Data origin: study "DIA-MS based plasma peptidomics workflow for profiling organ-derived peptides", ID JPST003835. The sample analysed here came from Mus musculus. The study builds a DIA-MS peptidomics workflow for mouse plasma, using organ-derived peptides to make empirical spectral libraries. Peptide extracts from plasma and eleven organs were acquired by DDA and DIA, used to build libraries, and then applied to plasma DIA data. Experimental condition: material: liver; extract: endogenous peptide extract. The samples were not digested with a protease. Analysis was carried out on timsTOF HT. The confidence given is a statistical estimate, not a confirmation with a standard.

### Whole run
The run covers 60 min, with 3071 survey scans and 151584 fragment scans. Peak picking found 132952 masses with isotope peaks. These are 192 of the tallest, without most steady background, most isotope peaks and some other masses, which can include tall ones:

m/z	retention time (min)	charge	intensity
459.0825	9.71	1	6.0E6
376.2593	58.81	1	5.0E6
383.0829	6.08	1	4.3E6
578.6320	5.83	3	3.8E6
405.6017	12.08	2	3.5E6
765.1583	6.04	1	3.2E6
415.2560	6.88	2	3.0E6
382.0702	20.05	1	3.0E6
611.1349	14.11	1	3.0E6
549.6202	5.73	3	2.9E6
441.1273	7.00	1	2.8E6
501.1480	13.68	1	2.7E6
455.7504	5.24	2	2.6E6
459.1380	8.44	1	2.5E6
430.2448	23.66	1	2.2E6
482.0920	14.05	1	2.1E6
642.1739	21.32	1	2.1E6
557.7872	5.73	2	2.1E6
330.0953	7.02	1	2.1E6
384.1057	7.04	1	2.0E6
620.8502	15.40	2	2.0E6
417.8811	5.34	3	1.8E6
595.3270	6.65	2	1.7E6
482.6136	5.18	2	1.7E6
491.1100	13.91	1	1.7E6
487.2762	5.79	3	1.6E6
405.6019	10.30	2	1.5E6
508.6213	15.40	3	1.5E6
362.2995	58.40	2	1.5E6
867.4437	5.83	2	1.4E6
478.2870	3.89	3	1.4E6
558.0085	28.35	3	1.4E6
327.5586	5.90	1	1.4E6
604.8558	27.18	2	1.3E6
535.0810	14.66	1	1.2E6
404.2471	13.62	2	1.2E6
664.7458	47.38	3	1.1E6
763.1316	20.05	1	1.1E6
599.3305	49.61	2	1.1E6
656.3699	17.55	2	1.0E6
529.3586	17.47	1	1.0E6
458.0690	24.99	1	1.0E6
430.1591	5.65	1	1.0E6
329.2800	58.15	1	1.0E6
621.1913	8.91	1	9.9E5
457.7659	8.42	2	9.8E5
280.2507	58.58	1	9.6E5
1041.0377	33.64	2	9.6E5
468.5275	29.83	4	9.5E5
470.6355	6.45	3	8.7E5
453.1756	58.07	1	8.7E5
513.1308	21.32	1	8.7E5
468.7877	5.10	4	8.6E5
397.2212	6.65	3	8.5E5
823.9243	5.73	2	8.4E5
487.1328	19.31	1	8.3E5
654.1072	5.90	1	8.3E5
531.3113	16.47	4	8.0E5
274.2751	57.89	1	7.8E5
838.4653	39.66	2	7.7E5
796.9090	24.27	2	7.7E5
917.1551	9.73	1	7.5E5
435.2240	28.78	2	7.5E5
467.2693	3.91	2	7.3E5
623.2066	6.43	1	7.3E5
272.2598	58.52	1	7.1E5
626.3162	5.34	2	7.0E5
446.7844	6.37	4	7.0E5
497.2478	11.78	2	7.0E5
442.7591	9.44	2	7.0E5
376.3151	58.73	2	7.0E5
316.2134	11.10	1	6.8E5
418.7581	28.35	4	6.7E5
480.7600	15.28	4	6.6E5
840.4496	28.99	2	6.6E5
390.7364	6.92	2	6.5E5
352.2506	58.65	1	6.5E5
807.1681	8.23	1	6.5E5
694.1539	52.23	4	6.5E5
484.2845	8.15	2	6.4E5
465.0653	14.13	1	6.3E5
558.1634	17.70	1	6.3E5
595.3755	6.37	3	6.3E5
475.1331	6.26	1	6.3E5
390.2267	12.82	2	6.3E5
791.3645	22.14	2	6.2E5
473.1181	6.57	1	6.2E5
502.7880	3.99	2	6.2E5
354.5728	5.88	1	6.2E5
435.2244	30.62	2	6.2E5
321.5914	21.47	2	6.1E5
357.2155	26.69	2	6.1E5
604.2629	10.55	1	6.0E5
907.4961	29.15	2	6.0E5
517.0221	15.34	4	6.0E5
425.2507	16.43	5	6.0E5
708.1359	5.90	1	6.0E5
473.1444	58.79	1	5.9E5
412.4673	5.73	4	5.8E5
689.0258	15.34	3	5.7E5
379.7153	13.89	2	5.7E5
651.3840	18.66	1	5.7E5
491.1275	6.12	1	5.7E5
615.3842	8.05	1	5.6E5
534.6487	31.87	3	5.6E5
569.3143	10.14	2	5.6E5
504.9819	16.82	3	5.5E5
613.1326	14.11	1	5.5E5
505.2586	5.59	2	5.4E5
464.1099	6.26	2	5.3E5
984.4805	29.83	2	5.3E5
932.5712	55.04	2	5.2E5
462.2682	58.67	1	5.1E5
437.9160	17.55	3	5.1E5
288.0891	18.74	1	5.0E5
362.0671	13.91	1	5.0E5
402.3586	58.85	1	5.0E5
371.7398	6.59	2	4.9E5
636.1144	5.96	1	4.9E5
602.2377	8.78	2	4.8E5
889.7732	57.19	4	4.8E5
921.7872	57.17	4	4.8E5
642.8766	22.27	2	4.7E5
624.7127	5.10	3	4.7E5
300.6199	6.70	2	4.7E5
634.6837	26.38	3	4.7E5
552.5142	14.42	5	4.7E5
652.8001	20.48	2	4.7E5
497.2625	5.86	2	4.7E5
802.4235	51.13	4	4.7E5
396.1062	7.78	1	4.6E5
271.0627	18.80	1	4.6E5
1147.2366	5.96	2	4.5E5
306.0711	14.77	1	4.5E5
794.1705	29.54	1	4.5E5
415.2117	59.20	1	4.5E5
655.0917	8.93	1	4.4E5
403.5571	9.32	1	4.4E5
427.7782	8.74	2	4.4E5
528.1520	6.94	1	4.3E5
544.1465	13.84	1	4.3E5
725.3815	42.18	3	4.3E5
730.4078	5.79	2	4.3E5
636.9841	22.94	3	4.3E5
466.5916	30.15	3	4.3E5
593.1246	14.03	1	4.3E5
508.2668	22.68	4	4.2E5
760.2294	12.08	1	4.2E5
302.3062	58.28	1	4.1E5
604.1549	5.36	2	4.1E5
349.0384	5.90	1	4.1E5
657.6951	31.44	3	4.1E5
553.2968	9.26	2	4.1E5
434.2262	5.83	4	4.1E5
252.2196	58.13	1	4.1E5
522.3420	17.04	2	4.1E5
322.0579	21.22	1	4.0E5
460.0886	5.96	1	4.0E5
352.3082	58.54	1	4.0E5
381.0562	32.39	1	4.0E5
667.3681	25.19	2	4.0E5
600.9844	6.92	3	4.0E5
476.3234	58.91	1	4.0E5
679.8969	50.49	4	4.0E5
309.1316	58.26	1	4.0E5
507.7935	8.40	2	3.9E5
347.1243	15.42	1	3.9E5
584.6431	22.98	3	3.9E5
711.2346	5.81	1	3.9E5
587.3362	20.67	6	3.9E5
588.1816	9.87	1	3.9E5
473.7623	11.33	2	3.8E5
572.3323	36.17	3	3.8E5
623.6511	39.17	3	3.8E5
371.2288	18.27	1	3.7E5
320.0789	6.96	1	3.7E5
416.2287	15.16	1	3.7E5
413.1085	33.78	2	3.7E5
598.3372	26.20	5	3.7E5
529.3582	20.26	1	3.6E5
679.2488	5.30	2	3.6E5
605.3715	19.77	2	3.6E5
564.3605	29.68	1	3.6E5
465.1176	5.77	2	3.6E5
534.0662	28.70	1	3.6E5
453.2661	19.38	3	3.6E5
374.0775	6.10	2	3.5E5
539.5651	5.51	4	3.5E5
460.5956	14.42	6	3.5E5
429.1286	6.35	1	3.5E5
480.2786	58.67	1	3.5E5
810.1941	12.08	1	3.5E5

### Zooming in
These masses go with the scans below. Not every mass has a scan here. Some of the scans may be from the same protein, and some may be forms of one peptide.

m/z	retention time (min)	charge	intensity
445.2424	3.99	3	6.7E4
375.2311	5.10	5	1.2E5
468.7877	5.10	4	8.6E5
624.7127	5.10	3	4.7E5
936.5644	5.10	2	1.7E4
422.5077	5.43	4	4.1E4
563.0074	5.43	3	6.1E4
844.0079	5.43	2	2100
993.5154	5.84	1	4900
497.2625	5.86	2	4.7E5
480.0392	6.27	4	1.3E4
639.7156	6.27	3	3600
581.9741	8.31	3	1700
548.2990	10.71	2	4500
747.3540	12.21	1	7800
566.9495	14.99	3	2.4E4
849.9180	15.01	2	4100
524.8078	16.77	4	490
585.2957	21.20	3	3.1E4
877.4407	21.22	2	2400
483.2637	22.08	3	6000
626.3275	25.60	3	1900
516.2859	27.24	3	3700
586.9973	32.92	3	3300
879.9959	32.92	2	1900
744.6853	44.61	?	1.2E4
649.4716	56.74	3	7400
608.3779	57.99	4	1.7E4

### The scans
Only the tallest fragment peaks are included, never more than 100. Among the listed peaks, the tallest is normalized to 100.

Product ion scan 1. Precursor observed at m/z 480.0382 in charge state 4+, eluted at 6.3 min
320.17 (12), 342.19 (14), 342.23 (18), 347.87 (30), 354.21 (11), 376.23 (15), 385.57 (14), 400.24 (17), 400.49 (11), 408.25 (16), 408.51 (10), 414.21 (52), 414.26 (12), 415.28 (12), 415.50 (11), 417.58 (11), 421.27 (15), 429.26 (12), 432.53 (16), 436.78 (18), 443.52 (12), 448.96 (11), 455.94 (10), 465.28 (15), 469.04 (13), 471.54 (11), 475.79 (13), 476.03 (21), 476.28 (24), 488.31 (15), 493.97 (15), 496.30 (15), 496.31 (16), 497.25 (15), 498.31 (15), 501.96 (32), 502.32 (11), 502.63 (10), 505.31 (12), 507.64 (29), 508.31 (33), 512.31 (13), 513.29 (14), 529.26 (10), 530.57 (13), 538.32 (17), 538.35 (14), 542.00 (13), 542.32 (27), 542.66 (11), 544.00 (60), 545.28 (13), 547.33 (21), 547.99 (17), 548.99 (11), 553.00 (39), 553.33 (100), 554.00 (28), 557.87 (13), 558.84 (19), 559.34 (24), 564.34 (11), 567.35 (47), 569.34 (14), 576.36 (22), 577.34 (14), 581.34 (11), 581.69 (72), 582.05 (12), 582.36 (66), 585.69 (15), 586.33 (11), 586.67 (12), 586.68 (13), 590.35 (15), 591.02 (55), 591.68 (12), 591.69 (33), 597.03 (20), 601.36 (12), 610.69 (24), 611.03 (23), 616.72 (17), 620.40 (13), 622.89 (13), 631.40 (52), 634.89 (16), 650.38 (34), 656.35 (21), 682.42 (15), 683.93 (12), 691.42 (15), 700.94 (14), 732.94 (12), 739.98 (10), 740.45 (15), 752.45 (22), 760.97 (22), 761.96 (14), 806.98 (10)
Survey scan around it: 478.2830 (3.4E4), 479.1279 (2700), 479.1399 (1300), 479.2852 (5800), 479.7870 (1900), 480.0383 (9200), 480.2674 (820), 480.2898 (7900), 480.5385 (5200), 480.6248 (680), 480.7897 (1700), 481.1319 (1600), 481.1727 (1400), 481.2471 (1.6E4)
Best hit: AARDNKKTRIIPRHLQ
Confidence in the match: fairly confident
Other contenders: nothing close
Protein: Histone H2A type 2-A (Hist2h2aa1, Q6GSS7) (or a close relative)
Peak identities: 553.33 -> b14^3+, 591.02 -> b15^3+, 414.21 -> b4, 631.40 -> y10^2+, 567.35 -> y9^2+, 650.38 -> y5, 508.31 -> y8-NH3^2+, 347.87 -> b9^3+, 507.64 -> b13^3+, 559.34 -> y9-NH3^2+ 13C, 760.97 -> b13^2+, 752.45 -> b13-NH3^2+, 656.35 -> b6, 558.84 -> y9-NH3^2+, 421.27 -> y10^3+, 569.34 -> b10-NH3^2+, 622.89 -> y10-NH3^2+, 320.17 -> b6-NH3^2+

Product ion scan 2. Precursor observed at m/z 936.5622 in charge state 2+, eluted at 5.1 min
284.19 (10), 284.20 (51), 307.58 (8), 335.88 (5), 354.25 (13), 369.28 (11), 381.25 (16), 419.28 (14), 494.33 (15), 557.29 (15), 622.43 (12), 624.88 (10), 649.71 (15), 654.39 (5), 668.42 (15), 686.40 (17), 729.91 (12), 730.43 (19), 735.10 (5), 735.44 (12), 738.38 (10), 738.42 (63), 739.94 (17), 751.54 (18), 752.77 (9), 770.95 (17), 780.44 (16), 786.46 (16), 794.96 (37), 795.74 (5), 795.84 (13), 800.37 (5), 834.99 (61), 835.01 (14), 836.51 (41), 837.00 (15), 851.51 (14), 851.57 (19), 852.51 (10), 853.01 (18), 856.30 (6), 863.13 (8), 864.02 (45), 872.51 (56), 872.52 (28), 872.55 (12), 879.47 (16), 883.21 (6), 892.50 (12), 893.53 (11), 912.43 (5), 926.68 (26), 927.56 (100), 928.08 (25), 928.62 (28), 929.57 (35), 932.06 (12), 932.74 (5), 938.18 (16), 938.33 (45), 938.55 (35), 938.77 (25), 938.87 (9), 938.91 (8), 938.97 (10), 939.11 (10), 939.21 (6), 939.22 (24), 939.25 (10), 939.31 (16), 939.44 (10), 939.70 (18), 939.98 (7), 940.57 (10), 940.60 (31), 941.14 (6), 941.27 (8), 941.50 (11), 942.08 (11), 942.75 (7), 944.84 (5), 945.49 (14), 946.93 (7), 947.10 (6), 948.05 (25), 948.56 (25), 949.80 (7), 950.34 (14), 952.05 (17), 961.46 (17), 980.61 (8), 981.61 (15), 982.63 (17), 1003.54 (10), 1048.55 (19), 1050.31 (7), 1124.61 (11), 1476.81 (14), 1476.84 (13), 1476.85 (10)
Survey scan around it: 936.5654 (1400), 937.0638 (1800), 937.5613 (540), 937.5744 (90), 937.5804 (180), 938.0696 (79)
Best hit: AVLLPKKTESHHKAKGK
Confidence in the match: confident
Other contenders: nothing close
Protein: Histone H2A type 2-A (Hist2h2aa1, Q6GSS7) (or a close relative)
Peak identities: 927.56 -> precursor-H2O^2+, 738.42 -> y13^2+, 834.99 -> b15^2+, 794.96 -> y14^2+, 851.57 -> b8, 770.95 -> b14^2+, 786.46 -> y14-NH3^2+, 668.42 -> y6, 494.33 -> b5, 851.51 -> y15^2+, 354.25 -> internal PKK, 892.50 -> y8, 622.43 -> b6, 729.91 -> y13-NH3^2+, 735.44 -> b13^2+, 284.19 -> b3, 1003.54 -> y9-H2O, 980.61 -> b9

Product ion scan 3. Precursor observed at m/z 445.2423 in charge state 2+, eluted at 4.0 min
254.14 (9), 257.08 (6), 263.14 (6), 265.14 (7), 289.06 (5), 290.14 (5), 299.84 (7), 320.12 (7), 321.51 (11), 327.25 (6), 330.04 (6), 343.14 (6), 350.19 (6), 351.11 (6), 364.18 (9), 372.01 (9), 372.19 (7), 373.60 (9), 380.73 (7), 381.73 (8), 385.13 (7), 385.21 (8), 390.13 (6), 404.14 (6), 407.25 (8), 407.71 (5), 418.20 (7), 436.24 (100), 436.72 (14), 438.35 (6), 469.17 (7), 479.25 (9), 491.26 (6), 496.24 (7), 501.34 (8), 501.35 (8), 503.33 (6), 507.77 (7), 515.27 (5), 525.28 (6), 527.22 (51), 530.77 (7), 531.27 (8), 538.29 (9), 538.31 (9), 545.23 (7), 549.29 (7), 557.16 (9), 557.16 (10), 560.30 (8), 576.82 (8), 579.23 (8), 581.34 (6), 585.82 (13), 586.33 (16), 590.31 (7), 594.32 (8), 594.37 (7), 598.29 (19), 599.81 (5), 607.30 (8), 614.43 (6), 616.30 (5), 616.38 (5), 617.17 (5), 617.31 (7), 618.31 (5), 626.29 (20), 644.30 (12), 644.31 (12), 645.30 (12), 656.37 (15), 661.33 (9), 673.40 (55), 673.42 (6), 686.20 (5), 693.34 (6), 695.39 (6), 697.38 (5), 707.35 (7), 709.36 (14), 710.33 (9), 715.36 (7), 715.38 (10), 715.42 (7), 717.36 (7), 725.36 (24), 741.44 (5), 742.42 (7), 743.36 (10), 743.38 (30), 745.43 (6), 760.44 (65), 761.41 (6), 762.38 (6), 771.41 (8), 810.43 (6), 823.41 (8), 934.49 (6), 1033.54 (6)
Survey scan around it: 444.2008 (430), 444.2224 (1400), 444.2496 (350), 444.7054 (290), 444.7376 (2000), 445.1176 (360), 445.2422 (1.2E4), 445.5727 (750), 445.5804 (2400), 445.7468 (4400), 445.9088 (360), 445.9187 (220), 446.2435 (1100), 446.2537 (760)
Best hit: ESGDRVVK
Confidence in the match: confident
Other contenders: nothing close
Protein: Protein FAM25A (Fam25a, Q8CF02)
Peak identities: 436.24 -> precursor-H2O^2+, 760.44 -> y7, 673.40 -> y6, 527.22 -> b5-H2O, 743.38 -> b7, 725.36 -> b7-H2O, 626.29 -> b6-H2O, 656.37 -> y6-NH3, 436.72 -> precursor-NH3^2+, 644.30 -> b6, 715.38 -> a7, 501.35 -> y4, 372.19 -> b7^2+, 742.42 -> y7-H2O, 545.23 -> b5, 616.38 -> y5

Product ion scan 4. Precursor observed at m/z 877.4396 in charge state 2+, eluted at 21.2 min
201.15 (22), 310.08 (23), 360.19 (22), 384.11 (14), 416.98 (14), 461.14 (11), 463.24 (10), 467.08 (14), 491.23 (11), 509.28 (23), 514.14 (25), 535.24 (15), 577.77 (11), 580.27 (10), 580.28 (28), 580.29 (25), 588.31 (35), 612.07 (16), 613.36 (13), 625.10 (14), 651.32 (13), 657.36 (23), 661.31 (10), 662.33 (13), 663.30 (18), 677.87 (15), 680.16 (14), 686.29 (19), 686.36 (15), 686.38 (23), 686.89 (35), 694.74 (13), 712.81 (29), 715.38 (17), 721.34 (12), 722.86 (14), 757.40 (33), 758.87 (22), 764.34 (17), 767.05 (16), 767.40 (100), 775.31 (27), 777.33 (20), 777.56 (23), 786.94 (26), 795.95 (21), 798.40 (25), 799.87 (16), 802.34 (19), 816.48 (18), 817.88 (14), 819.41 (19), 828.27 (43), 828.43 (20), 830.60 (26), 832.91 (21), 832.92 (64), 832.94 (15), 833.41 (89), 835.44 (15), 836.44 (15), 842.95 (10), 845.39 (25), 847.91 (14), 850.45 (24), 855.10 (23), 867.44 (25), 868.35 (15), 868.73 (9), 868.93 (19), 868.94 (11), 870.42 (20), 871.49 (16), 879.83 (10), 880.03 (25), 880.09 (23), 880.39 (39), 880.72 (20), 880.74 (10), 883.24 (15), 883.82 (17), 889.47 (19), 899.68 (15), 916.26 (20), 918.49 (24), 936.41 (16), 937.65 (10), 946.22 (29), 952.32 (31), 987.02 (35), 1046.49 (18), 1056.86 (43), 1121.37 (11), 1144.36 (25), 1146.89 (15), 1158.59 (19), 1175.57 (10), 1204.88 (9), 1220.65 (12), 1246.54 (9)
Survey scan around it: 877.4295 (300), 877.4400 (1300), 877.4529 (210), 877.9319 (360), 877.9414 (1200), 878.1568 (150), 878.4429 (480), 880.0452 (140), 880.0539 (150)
Best hit: KGNYAERVGAGAPVYMA
Confidence in the match: fairly confident
Other contenders: nothing close
Protein: Histone H2A type 2-A (Hist2h2aa1, Q6GSS7) (or a close relative)
Peak identities: 767.40 -> b15^2+, 580.28 -> y5, 918.49 -> b8, 758.87 -> b15-NH3^2+, 832.91 -> b16^2+, 868.93 -> precursor-NH3^2+, 819.41 -> b7, 663.30 -> b6, 651.32 -> y6, 463.24 -> b4

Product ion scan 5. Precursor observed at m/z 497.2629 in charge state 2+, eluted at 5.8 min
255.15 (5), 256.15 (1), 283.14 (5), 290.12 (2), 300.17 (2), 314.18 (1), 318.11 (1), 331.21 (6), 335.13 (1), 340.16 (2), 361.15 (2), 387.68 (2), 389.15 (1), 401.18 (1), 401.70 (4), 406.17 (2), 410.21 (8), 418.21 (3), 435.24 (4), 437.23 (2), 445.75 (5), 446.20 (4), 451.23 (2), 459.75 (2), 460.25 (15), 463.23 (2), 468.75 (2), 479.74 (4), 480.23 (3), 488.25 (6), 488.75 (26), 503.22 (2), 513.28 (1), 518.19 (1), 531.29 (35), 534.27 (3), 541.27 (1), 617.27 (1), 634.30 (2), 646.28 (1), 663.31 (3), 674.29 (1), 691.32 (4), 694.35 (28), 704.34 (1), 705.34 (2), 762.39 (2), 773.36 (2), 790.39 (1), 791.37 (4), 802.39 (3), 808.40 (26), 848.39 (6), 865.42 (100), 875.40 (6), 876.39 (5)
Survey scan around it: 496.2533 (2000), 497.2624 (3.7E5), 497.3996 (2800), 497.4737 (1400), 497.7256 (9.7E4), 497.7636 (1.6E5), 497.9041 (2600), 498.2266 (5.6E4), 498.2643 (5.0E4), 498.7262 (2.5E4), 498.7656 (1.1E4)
Best hit: KGNYAERVG
Confidence in the match: confident
Other contenders: nothing close
Protein: Histone H2A type 2-A (Hist2h2aa1, Q6GSS7) (or a close relative)
Peak identities: 865.42 -> y8, 531.29 -> y5, 694.35 -> y6, 808.40 -> y7, 488.75 -> precursor-NH3^2+, 460.25 -> y4, 410.21 -> b7^2+, 848.39 -> y8-NH3, 488.25 -> precursor-H2O^2+, 331.21 -> y3, 283.14 -> b3-NH3, 791.37 -> y7-NH3, 401.70 -> b7-NH3^2+, 435.24 -> a4, 446.20 -> b4-NH3, 663.31 -> b6, 534.27 -> b5, 802.39 -> b7-NH3, 463.23 -> b4, 300.17 -> b3, 459.75 -> b8^2+, 451.23 -> b8-NH3^2+, 406.17 -> internal GNYA, 646.28 -> b6-NH3, 314.18 -> y3-NH3, 513.28 -> y5-H2O, 790.39 -> y7-H2O

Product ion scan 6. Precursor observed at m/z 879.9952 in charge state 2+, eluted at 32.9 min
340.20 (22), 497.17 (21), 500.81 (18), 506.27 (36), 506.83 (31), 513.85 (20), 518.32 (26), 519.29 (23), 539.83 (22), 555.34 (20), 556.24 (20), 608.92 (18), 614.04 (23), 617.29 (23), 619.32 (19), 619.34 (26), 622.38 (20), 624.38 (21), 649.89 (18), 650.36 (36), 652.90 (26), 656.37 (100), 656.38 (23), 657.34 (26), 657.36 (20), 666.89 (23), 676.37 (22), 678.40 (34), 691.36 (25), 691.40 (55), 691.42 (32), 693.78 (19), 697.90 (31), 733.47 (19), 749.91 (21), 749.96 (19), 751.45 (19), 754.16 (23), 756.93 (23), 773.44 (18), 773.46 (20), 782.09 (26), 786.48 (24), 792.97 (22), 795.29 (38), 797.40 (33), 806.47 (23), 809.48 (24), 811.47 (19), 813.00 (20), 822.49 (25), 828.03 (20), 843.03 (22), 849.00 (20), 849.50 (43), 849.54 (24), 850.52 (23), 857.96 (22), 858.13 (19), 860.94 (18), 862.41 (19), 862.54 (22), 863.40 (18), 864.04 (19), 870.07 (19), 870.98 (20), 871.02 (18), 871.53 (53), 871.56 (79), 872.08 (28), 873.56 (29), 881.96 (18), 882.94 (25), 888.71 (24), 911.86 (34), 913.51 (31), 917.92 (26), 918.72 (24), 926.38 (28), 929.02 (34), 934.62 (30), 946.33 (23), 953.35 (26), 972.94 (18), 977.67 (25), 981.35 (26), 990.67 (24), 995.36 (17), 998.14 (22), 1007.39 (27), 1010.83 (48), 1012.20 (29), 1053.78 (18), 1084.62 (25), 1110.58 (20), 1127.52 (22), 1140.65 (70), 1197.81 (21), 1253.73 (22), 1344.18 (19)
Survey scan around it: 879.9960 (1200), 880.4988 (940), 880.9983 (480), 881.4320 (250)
Best hit: DVYKIGGIGTVPVGRVE
Confidence in the match: confident
Other contenders: nothing close
Protein: Elongation factor 1-alpha 1 (Eef1a1, P10126) (or a close relative)
Peak identities: 656.37 -> y6, 1140.65 -> y12, 691.40 -> y14^2+, 650.36 -> b13^2+, 506.27 -> b4, 913.51 -> y9, 619.34 -> b5, 822.49 -> y16^2+, 756.93 -> b15^2+, 806.47 -> b16^2+, 1253.73 -> y13, 676.37 -> b6, 870.98 -> precursor-H2O^2+

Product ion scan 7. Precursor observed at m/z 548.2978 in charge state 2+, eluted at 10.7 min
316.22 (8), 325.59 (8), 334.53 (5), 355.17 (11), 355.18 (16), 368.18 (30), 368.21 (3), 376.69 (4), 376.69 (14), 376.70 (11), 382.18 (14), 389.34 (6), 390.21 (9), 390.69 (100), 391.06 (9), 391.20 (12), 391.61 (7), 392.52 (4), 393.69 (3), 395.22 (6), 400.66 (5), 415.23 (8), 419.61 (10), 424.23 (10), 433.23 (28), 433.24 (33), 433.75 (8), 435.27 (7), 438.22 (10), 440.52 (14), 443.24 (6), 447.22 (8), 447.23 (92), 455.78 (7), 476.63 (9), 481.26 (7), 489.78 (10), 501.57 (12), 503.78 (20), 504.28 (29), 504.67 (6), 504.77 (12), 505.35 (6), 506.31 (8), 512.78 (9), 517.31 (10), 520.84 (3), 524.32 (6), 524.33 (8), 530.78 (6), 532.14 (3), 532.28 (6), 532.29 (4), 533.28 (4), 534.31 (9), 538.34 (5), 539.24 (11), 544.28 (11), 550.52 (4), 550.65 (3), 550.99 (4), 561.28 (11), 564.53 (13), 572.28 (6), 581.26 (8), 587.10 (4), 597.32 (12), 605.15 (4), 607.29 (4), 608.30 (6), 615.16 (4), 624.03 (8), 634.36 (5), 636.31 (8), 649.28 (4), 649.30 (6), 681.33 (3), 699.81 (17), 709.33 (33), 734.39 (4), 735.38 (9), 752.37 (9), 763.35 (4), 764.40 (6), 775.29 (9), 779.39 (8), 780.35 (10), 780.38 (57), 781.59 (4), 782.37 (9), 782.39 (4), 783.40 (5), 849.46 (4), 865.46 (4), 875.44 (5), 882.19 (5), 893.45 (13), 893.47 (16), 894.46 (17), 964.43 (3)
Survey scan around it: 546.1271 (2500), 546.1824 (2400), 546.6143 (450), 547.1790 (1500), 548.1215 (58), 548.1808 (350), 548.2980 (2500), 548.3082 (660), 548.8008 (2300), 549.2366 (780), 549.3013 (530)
Best hit: GQTREHALLA
Confidence in the match: confident
Other contenders: nothing close
Protein: Elongation factor 1-alpha 1 (Eef1a1, P10126) (or a close relative)
Peak identities: 390.69 -> b7^2+, 447.23 -> b8^2+, 780.38 -> b7, 709.33 -> b6, 503.78 -> b9^2+, 893.47 -> b8, 382.18 -> b7-NH3^2+, 355.17 -> b6^2+, 438.22 -> b8-H2O^2+, 316.22 -> y3, 435.27 -> internal HALL, 443.24 -> b4, 524.32 -> y5, 572.28 -> b5, 875.44 -> b8-H2O, 865.46 -> a8, 763.35 -> b7-NH3

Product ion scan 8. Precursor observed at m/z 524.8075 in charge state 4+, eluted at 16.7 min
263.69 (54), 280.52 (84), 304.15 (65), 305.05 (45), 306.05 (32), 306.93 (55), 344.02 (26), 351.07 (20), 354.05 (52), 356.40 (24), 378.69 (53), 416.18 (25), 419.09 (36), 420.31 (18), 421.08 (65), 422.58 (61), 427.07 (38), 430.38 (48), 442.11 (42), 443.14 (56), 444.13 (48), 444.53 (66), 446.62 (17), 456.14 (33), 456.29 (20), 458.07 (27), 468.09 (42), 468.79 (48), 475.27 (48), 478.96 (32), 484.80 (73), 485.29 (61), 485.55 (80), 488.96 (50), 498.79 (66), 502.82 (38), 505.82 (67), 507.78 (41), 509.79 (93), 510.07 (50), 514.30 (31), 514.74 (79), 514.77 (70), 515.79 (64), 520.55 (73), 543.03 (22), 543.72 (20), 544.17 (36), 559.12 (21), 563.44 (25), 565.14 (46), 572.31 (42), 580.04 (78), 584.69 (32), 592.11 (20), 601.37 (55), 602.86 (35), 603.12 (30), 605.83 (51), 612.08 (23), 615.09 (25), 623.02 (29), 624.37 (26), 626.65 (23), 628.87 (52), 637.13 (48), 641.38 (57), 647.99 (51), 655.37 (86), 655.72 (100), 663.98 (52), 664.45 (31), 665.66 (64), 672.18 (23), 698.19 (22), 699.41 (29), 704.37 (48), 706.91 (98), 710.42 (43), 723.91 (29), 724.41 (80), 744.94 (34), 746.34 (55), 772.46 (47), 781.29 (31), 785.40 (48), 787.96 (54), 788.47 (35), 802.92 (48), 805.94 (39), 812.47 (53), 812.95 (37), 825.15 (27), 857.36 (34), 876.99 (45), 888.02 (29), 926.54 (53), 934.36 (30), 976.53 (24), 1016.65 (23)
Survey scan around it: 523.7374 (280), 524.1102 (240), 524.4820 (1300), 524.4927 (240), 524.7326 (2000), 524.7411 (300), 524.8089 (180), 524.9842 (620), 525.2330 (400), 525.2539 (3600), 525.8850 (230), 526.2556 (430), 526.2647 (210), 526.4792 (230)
Best hit: SKKKPDELRNLHKLLYN
Confidence in the match: fairly confident
Other contenders: nothing close
Protein: Protein DEK (Dek, Q7TNV0)
Peak identities: 706.91 -> y11^2+, 655.37 -> b11^2+, 520.55 -> precursor-NH3^4+, 787.96 -> b13^2+, 926.54 -> b8, 876.99 -> y14^2+, 507.78 -> y8^2+, 812.95 -> y13^2+, 699.41 -> precursor^3+, 723.91 -> b12^2+

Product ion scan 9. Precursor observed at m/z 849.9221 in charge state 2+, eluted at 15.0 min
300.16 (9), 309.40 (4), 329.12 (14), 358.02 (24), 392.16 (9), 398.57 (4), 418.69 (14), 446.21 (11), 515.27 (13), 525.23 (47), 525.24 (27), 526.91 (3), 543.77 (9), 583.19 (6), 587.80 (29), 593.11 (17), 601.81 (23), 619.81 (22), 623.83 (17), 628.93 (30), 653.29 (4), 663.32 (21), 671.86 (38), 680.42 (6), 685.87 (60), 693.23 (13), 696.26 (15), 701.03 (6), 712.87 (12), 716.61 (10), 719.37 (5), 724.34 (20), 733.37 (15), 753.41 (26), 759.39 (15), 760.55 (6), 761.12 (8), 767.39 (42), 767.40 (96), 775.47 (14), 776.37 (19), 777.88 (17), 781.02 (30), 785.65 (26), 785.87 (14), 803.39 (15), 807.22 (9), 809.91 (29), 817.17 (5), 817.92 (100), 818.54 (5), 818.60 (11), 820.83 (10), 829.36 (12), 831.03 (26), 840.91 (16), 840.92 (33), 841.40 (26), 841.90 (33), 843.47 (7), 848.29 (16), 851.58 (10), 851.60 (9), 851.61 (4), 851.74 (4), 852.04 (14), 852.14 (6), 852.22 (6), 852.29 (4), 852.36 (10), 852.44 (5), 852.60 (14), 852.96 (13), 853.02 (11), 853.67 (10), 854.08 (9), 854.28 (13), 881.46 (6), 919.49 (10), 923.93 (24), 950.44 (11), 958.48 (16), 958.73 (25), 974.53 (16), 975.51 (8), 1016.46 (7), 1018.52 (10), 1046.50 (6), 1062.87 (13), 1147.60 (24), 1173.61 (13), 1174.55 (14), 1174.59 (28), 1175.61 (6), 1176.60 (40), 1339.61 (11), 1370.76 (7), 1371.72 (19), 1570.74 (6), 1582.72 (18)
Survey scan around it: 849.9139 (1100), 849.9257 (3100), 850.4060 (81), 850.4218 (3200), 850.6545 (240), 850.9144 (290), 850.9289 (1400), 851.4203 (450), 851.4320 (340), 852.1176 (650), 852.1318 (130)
Against scan 5, the neutral mass is about 705.32 Da heavier. The peaks in common include that scan's b3 and b6. Shifted by that mass: scan 5's y8 to 1570.74 (y15 here).
Best hit: KGNYAERVGAGAPVYM(+15.99)
Confidence in the match: confident
Other contenders: nothing close
Protein: Histone H2A type 2-A (Hist2h2aa1, Q6GSS7) (or a close relative)
Peak identities: 817.92 -> precursor-CH4SO^2+, 685.87 -> b14^2+, 525.23 -> y4, 767.39 -> b15^2+, 841.90 -> precursor-NH3^2+ 13C, 587.80 -> b12^2+, 1174.59 -> b12, 841.40 -> precursor-NH3^2+, 663.32 -> b6, 724.34 -> y7, 840.91 -> precursor-H2O^2+, 958.48 -> b9-NH3, 329.12 -> y2, 785.87 -> y15^2+, 515.27 -> b10-NH3^2+, 446.21 -> b4-NH3, 300.16 -> b3, 543.77 -> b11-NH3^2+, 975.51 -> b9, 1570.74 -> y15, 653.29 -> y6

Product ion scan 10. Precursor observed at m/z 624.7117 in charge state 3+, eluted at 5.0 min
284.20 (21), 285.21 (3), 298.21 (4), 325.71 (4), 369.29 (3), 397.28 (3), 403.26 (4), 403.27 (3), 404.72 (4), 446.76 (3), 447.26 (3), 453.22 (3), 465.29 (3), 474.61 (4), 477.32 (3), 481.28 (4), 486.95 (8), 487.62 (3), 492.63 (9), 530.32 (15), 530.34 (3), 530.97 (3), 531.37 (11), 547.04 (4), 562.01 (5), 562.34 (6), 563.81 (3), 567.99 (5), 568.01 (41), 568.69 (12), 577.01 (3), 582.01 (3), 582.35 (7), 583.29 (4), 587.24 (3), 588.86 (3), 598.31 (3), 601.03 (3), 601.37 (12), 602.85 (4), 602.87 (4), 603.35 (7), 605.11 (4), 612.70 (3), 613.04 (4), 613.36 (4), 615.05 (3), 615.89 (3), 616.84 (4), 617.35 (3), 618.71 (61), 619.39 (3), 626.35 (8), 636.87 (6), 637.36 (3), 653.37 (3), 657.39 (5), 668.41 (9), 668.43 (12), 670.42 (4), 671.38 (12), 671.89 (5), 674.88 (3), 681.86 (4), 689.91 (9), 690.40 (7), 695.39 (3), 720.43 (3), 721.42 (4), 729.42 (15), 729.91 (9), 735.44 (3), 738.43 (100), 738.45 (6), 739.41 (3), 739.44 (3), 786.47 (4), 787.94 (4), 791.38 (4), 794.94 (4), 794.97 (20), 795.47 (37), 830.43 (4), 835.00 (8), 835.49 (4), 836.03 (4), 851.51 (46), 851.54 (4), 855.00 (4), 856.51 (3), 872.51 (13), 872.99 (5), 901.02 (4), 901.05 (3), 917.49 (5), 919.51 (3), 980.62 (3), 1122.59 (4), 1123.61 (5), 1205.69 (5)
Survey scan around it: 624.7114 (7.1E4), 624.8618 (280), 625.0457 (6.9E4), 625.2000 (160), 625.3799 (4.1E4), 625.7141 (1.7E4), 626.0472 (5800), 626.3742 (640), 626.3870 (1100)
Same neutral mass as scan 2, at another charge and at about the same time. Recurring here: that scan's b3, b9, b13^2+, b15^2+, y6, y13^2+, y14^2+ and y15^2+.
Best hit: AVLLPKKTESHHKAKGK
Confidence in the match: confident
Other contenders: nothing close
Protein: Histone H2A type 2-A (Hist2h2aa1, Q6GSS7) (or a close relative)
Peak identities: 738.43 -> y13^2+, 618.71 -> precursor-H2O^3+, 851.51 -> y15^2+, 568.01 -> y15^3+, 795.47 -> y14^2+ 13C, 284.20 -> b3, 794.97 -> y14^2+, 530.32 -> y14^3+, 729.42 -> y13-H2O^2+, 668.43 -> y6, 671.38 -> b12^2+, 531.37 -> y5, 729.91 -> y13-NH3^2+, 689.91 -> y12^2+, 835.00 -> b15^2+, 602.85 -> b11^2+, 786.47 -> y14-NH3^2+, 1122.59 -> y10, 616.84 -> y11-H2O^2+, 855.00 -> b16-NH3^2+, 735.44 -> b13^2+, 601.03 -> y16^3+, 403.27 -> y4, 901.05 -> y16^2+, 980.62 -> b9, 465.29 -> internal HKAK, 397.28 -> b4, 617.35 -> y11-NH3^2+, 369.29 -> a4, 447.26 -> y8^2+ 13C, 446.76 -> y8^2+

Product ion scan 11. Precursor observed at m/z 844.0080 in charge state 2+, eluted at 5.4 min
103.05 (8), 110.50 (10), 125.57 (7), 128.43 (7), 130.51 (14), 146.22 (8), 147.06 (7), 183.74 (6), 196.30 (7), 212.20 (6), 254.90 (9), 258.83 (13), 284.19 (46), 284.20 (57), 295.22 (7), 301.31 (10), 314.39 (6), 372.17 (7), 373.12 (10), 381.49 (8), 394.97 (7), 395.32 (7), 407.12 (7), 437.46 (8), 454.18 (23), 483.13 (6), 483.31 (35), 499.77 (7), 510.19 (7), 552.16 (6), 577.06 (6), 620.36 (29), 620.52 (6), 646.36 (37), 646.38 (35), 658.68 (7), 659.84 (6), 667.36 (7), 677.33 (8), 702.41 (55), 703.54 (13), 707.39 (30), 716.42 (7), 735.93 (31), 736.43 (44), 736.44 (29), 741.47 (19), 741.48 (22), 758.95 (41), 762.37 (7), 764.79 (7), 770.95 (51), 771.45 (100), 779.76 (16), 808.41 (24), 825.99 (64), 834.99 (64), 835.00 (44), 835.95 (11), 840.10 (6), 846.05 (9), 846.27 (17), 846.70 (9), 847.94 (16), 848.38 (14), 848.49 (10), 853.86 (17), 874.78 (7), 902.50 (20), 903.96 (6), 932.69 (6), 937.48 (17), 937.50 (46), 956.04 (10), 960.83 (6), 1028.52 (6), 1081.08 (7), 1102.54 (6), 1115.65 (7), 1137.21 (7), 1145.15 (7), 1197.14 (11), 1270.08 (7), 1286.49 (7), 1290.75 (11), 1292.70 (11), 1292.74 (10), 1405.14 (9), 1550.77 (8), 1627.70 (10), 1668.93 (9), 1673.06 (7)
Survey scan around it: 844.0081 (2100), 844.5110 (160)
Relative to scan 2, this peptide measures about 185.11 Da lighter. Shared peaks include scan 2's b3 and b14^2+. Shifted by that mass, divided by the ion's charge: that scan's y6 to 483.31 (y4 here), y8 to 707.39 (y6 here), y14^2+ to 702.41 (y12^2+ here), y15^2+ to 758.95 (y13^2+ here).
Best hit: AVLLPKKTESHHKAK
Confidence in the match: confident
Other contenders: nothing close
Protein: Histone H2A type 2-A (Hist2h2aa1, Q6GSS7) (or a close relative)
Peak identities: 702.41 -> y12^2+, 770.95 -> b14^2+, 284.19 -> b3, 835.00 -> precursor-H2O^2+, 758.95 -> y13^2+, 483.31 -> y4, 707.39 -> y6, 620.36 -> y5, 937.48 -> y8, 1290.75 -> y11

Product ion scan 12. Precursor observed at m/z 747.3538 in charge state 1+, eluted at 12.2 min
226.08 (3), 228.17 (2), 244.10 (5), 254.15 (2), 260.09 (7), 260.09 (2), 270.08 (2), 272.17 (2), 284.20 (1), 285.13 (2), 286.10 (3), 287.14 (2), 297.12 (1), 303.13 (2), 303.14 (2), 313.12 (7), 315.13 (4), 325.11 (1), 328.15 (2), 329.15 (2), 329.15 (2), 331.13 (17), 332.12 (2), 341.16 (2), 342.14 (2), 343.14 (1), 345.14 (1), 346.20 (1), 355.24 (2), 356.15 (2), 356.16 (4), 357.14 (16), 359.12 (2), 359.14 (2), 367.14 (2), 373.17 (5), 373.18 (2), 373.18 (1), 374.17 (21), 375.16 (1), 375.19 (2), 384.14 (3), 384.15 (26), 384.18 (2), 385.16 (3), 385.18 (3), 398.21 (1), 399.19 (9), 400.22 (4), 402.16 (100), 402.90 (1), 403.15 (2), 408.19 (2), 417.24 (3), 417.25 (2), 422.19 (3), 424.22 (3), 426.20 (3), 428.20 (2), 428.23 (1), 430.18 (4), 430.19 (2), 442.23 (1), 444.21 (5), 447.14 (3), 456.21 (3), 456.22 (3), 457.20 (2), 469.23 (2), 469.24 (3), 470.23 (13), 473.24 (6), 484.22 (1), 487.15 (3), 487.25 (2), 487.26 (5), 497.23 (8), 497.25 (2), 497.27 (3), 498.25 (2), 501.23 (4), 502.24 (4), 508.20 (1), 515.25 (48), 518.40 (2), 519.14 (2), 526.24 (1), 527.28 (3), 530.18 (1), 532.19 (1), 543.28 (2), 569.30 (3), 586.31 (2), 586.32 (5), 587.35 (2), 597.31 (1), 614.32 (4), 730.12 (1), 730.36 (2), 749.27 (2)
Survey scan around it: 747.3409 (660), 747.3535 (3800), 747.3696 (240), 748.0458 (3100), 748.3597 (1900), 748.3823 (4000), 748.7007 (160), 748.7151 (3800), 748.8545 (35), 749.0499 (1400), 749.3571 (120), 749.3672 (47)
Best hit: SGDAAIVD
Confidence in the match: fairly confident
Other contenders: nothing close
Protein: Elongation factor 1-alpha 1 (Eef1a1, P10126)
Peak identities: 402.16 -> b5, 515.25 -> b6, 384.15 -> b5-H2O, 374.17 -> a5, 331.13 -> b4, 497.23 -> b6-H2O, 313.12 -> b4-H2O, 260.09 -> b3, 586.32 -> a7, 244.10 -> internal GDA, 614.32 -> b7, 417.24 -> y4, 303.13 -> a4, 346.20 -> y3, 284.20 -> internal AIV

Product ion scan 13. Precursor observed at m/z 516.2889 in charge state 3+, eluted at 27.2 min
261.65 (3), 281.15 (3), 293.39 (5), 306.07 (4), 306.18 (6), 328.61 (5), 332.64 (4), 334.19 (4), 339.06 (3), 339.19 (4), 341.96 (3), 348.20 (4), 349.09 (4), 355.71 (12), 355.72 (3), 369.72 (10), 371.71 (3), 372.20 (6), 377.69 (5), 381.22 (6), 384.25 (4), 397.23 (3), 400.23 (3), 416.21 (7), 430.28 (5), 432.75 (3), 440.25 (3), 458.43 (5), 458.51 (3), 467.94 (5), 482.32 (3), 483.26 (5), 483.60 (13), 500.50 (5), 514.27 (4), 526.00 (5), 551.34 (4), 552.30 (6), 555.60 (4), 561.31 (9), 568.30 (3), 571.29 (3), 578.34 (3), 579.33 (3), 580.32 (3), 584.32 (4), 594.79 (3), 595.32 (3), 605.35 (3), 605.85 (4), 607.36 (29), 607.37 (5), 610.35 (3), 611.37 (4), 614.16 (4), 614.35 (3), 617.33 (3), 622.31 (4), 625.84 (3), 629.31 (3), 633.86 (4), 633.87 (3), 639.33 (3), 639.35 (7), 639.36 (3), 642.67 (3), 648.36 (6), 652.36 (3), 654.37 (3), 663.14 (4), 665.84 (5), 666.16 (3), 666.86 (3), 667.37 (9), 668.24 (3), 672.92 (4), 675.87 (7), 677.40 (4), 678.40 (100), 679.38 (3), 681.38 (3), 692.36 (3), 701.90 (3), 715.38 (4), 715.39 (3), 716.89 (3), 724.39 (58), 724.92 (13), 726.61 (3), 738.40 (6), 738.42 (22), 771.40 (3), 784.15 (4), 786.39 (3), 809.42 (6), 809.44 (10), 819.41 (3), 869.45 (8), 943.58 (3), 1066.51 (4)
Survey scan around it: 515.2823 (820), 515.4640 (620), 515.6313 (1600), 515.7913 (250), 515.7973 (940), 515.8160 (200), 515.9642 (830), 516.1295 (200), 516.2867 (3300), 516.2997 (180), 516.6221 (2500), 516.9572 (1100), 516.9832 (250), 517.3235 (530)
Best hit: VPGKVDAAMAGRIYV
Confidence in the match: confident
Other contenders: nothing close
Protein: Vitronectin (Vtn, P29788)
Peak identities: 678.40 -> y6, 724.39 -> y14^2+, 607.36 -> y5, 738.42 -> b8, 809.44 -> y7, 667.37 -> b7, 869.45 -> b9, 675.87 -> y13^2+, 334.19 -> b7^2+, 633.86 -> b13^2+, 281.15 -> y2, 666.86 -> y13-H2O^2+, 715.39 -> b14^2+, 568.30 -> b12-H2O^2+

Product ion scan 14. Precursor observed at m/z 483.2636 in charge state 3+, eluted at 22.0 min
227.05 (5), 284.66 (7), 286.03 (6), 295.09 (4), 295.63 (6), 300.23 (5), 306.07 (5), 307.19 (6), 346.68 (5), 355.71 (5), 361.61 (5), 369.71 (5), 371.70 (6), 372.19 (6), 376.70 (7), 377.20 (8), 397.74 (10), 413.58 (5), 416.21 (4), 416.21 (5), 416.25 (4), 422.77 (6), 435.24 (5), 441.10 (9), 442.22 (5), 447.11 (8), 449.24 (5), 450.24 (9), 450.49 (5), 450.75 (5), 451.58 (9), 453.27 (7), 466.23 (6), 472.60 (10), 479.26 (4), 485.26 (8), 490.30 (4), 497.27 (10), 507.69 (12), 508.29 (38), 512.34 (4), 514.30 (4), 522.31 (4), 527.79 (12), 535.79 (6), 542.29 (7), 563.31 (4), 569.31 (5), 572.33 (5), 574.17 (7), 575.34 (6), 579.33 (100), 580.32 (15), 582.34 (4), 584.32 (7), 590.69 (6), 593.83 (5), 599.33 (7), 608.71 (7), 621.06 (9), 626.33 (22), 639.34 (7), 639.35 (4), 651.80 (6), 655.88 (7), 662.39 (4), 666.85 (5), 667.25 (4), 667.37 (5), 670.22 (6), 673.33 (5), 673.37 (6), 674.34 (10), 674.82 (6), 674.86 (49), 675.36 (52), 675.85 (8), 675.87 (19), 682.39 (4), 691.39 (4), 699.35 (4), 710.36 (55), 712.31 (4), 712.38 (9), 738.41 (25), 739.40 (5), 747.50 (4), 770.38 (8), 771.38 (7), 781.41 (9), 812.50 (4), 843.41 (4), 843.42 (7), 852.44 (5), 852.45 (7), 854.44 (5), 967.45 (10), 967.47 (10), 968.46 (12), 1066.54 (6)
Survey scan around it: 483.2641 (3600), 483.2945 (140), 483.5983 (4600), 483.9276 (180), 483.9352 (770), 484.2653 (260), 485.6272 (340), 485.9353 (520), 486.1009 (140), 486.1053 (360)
Relative to scan 13, this peptide measures about 99.08 Da lighter. Shared peaks include scan 13's b7 and b8. Moved by the same mass, divided by the ion's charge: scan 13's y5 to 508.29 (y4 here), y6 to 579.33 (y5 here), y7 to 710.36 (y6 here), y13^2+ to 626.33 (y12^2+ here), y14^2+ to 674.86 (y13^2+ here).
Best hit: VPGKVDAAMAGRIY
Confidence in the match: confident
Other contenders: nothing close
Protein: Vitronectin (Vtn, P29788)
Peak identities: 579.33 -> y5, 710.36 -> y6, 675.36 -> y13^2+ 13C, 674.86 -> y13^2+, 508.29 -> y4, 738.41 -> b8, 626.33 -> y12^2+, 968.46 -> y9 13C, 497.27 -> internal PGKVD, 967.47 -> y9, 781.41 -> y7, 450.24 -> y13^3+, 1066.54 -> y10, 667.37 -> b7, 435.24 -> b9^2+, 369.71 -> b8^2+, 852.44 -> y8, 416.21 -> internal MAGR

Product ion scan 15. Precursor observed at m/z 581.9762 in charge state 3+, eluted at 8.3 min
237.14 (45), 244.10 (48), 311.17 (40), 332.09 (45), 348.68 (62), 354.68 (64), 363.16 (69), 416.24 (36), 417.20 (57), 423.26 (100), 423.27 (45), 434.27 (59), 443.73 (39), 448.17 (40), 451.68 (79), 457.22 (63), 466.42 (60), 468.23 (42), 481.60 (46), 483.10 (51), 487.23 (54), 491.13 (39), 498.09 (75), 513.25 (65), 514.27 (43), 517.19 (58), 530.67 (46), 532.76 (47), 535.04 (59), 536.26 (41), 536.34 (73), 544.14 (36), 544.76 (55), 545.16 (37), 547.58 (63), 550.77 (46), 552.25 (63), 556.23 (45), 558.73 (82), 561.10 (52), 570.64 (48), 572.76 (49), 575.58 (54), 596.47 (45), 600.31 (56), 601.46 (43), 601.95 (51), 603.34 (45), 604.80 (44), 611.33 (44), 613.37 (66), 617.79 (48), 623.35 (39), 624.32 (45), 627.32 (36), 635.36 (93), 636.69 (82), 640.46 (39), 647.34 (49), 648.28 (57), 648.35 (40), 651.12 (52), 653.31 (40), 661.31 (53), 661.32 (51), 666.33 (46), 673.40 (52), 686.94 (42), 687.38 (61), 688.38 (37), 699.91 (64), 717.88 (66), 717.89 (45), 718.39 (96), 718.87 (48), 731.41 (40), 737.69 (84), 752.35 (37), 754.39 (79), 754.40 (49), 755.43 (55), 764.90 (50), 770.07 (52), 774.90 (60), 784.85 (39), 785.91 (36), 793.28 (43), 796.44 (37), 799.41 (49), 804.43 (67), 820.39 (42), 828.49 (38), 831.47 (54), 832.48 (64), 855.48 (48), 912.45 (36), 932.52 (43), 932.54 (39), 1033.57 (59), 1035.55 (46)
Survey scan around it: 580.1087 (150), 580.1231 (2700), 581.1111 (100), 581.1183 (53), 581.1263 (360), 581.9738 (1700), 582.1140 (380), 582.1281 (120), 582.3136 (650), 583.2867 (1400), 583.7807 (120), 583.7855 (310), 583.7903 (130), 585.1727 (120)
Best hit: HVDSGKSTTTGHLIYK
Confidence in the match: confident
Other contenders: nothing close
Protein: Elongation factor 1-alpha 1 (Eef1a1, P10126) (or a close relative)
Peak identities: 423.26 -> y3, 718.39 -> b14^2+ 13C, 754.39 -> y14^2+, 536.34 -> y4, 717.88 -> b14^2+, 457.22 -> b9^2+, 1033.57 -> y9, 831.47 -> y7, 673.40 -> y5, 661.32 -> b13^2+, 799.41 -> b15^2+, 237.14 -> b2, 932.52 -> y8, 536.26 -> b11^2+, 416.24 -> y7^2+

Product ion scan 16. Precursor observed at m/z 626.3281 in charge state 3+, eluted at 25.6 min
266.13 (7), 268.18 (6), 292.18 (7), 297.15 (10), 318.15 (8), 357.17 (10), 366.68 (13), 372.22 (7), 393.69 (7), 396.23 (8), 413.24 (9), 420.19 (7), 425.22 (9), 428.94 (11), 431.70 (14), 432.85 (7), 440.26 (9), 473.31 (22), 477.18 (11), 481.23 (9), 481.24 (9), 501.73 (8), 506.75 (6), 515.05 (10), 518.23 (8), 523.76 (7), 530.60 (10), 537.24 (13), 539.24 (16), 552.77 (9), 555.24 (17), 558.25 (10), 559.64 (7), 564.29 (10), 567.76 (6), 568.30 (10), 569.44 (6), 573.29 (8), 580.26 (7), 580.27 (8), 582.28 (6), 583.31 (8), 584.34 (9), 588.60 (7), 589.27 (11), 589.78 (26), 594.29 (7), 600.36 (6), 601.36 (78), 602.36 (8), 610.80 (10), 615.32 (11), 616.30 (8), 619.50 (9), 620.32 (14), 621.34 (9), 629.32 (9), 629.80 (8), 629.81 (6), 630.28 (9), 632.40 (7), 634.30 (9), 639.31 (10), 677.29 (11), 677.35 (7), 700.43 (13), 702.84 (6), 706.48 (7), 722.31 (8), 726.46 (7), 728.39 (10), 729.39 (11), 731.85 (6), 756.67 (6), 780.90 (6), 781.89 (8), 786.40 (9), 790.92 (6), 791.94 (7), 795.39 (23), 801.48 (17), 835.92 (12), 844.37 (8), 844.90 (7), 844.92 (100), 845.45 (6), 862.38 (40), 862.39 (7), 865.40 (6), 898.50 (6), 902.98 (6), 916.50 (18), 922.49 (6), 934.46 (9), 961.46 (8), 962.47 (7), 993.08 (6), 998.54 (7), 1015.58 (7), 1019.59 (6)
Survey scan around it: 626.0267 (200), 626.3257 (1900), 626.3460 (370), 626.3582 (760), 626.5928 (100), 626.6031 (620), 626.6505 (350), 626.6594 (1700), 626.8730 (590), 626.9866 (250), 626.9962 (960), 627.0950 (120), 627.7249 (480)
Best hit: AGHPSSPPMVDTVQGKVLG
Confidence in the match: confident
Other contenders: nothing close
Protein: Carboxylesterase 1E (Ces1e, Q64176)
Peak identities: 844.92 -> b17^2+, 601.36 -> y6, 795.39 -> b16^2+, 473.31 -> y5, 916.50 -> y9, 801.48 -> y8, 431.70 -> b9^2+, 620.32 -> precursor-H2O^3+, 700.43 -> y7, 537.24 -> b6, 835.92 -> b17-H2O^2+, 589.27 -> b12^2+, 357.17 -> b8-H2O^2+, 584.34 -> y6-NH3, 634.30 -> b7, 425.22 -> internal PPMV, 481.23 -> b10^2+, 629.80 -> b13-H2O^2+, 961.46 -> b10, 844.37 -> b9-H2O, 266.13 -> b3, 862.39 -> b9, 998.54 -> y10-NH3, 580.26 -> b12-H2O^2+, 1015.58 -> y10, 898.50 -> y9-H2O, 702.84 -> b14^2+

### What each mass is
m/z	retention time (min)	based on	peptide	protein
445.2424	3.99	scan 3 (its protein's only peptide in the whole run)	ESGDRVVK	Fam25a (rests on one peptide)
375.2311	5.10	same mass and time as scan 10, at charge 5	AVLLPKKTESHHKAKGK	Hist2h2aa1 (or a close relative)
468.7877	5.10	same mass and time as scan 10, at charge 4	AVLLPKKTESHHKAKGK	Hist2h2aa1 (or a close relative)
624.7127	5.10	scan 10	AVLLPKKTESHHKAKGK	Hist2h2aa1 (or a close relative)
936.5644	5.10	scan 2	AVLLPKKTESHHKAKGK	Hist2h2aa1 (or a close relative)
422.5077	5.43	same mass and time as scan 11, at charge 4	AVLLPKKTESHHKAK	Hist2h2aa1 (or a close relative)
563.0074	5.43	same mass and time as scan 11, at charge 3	AVLLPKKTESHHKAK	Hist2h2aa1 (or a close relative)
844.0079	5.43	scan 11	AVLLPKKTESHHKAK	Hist2h2aa1 (or a close relative)
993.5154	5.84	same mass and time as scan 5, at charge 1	KGNYAERVG	Hist2h2aa1 (or a close relative)
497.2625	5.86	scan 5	KGNYAERVG	Hist2h2aa1 (or a close relative)
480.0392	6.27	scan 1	AARDNKKTRIIPRHLQ	Hist2h2aa1 (or a close relative)
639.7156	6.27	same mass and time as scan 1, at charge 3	AARDNKKTRIIPRHLQ	Hist2h2aa1 (or a close relative)
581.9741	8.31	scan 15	HVDSGKSTTTGHLIYK	Eef1a1 (or a close relative)
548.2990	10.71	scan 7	GQTREHALLA	Eef1a1 (or a close relative)
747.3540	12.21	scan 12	SGDAAIVD	Eef1a1
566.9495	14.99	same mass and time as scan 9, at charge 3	KGNYAERVGAGAPVYM(+15.99)	Hist2h2aa1 (or a close relative)
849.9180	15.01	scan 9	KGNYAERVGAGAPVYM(+15.99)	Hist2h2aa1 (or a close relative)
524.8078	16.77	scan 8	SKKKPDELRNLHKLLYN	Dek
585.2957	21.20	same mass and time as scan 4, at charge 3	KGNYAERVGAGAPVYMA	Hist2h2aa1 (or a close relative)
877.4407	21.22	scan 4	KGNYAERVGAGAPVYMA	Hist2h2aa1 (or a close relative)
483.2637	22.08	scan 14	VPGKVDAAMAGRIY	Vtn
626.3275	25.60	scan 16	AGHPSSPPMVDTVQGKVLG	Ces1e
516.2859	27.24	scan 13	VPGKVDAAMAGRIYV	Vtn
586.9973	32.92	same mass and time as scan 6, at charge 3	DVYKIGGIGTVPVGRVE	Eef1a1 (or a close relative)
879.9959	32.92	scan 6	DVYKIGGIGTVPVGRVE	Eef1a1 (or a close relative)
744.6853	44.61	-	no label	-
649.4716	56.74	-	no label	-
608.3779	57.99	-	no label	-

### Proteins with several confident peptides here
- Scans 1, 2, 4, 5, 9, 10 and 11: 6 peptides of Histone H2A type 2-A (Hist2h2aa1, Q6GSS7). These scans cover residues 37-53, 70-85 and 114-130 of its 130 residues. Each could also come from a close relative.
- Scans 6, 7, 12 and 15: 4 peptides of Elongation factor 1-alpha 1 (Eef1a1, P10126). These scans cover residues 15-30, 131-140, 252-268 and 396-403 of its 462 residues. 3 of the peptides could also come from a close relative.
- Scans 13 and 14: 2 peptides of Vitronectin (Vtn, P29788). These scans cover residues 341-355 of its 478 residues.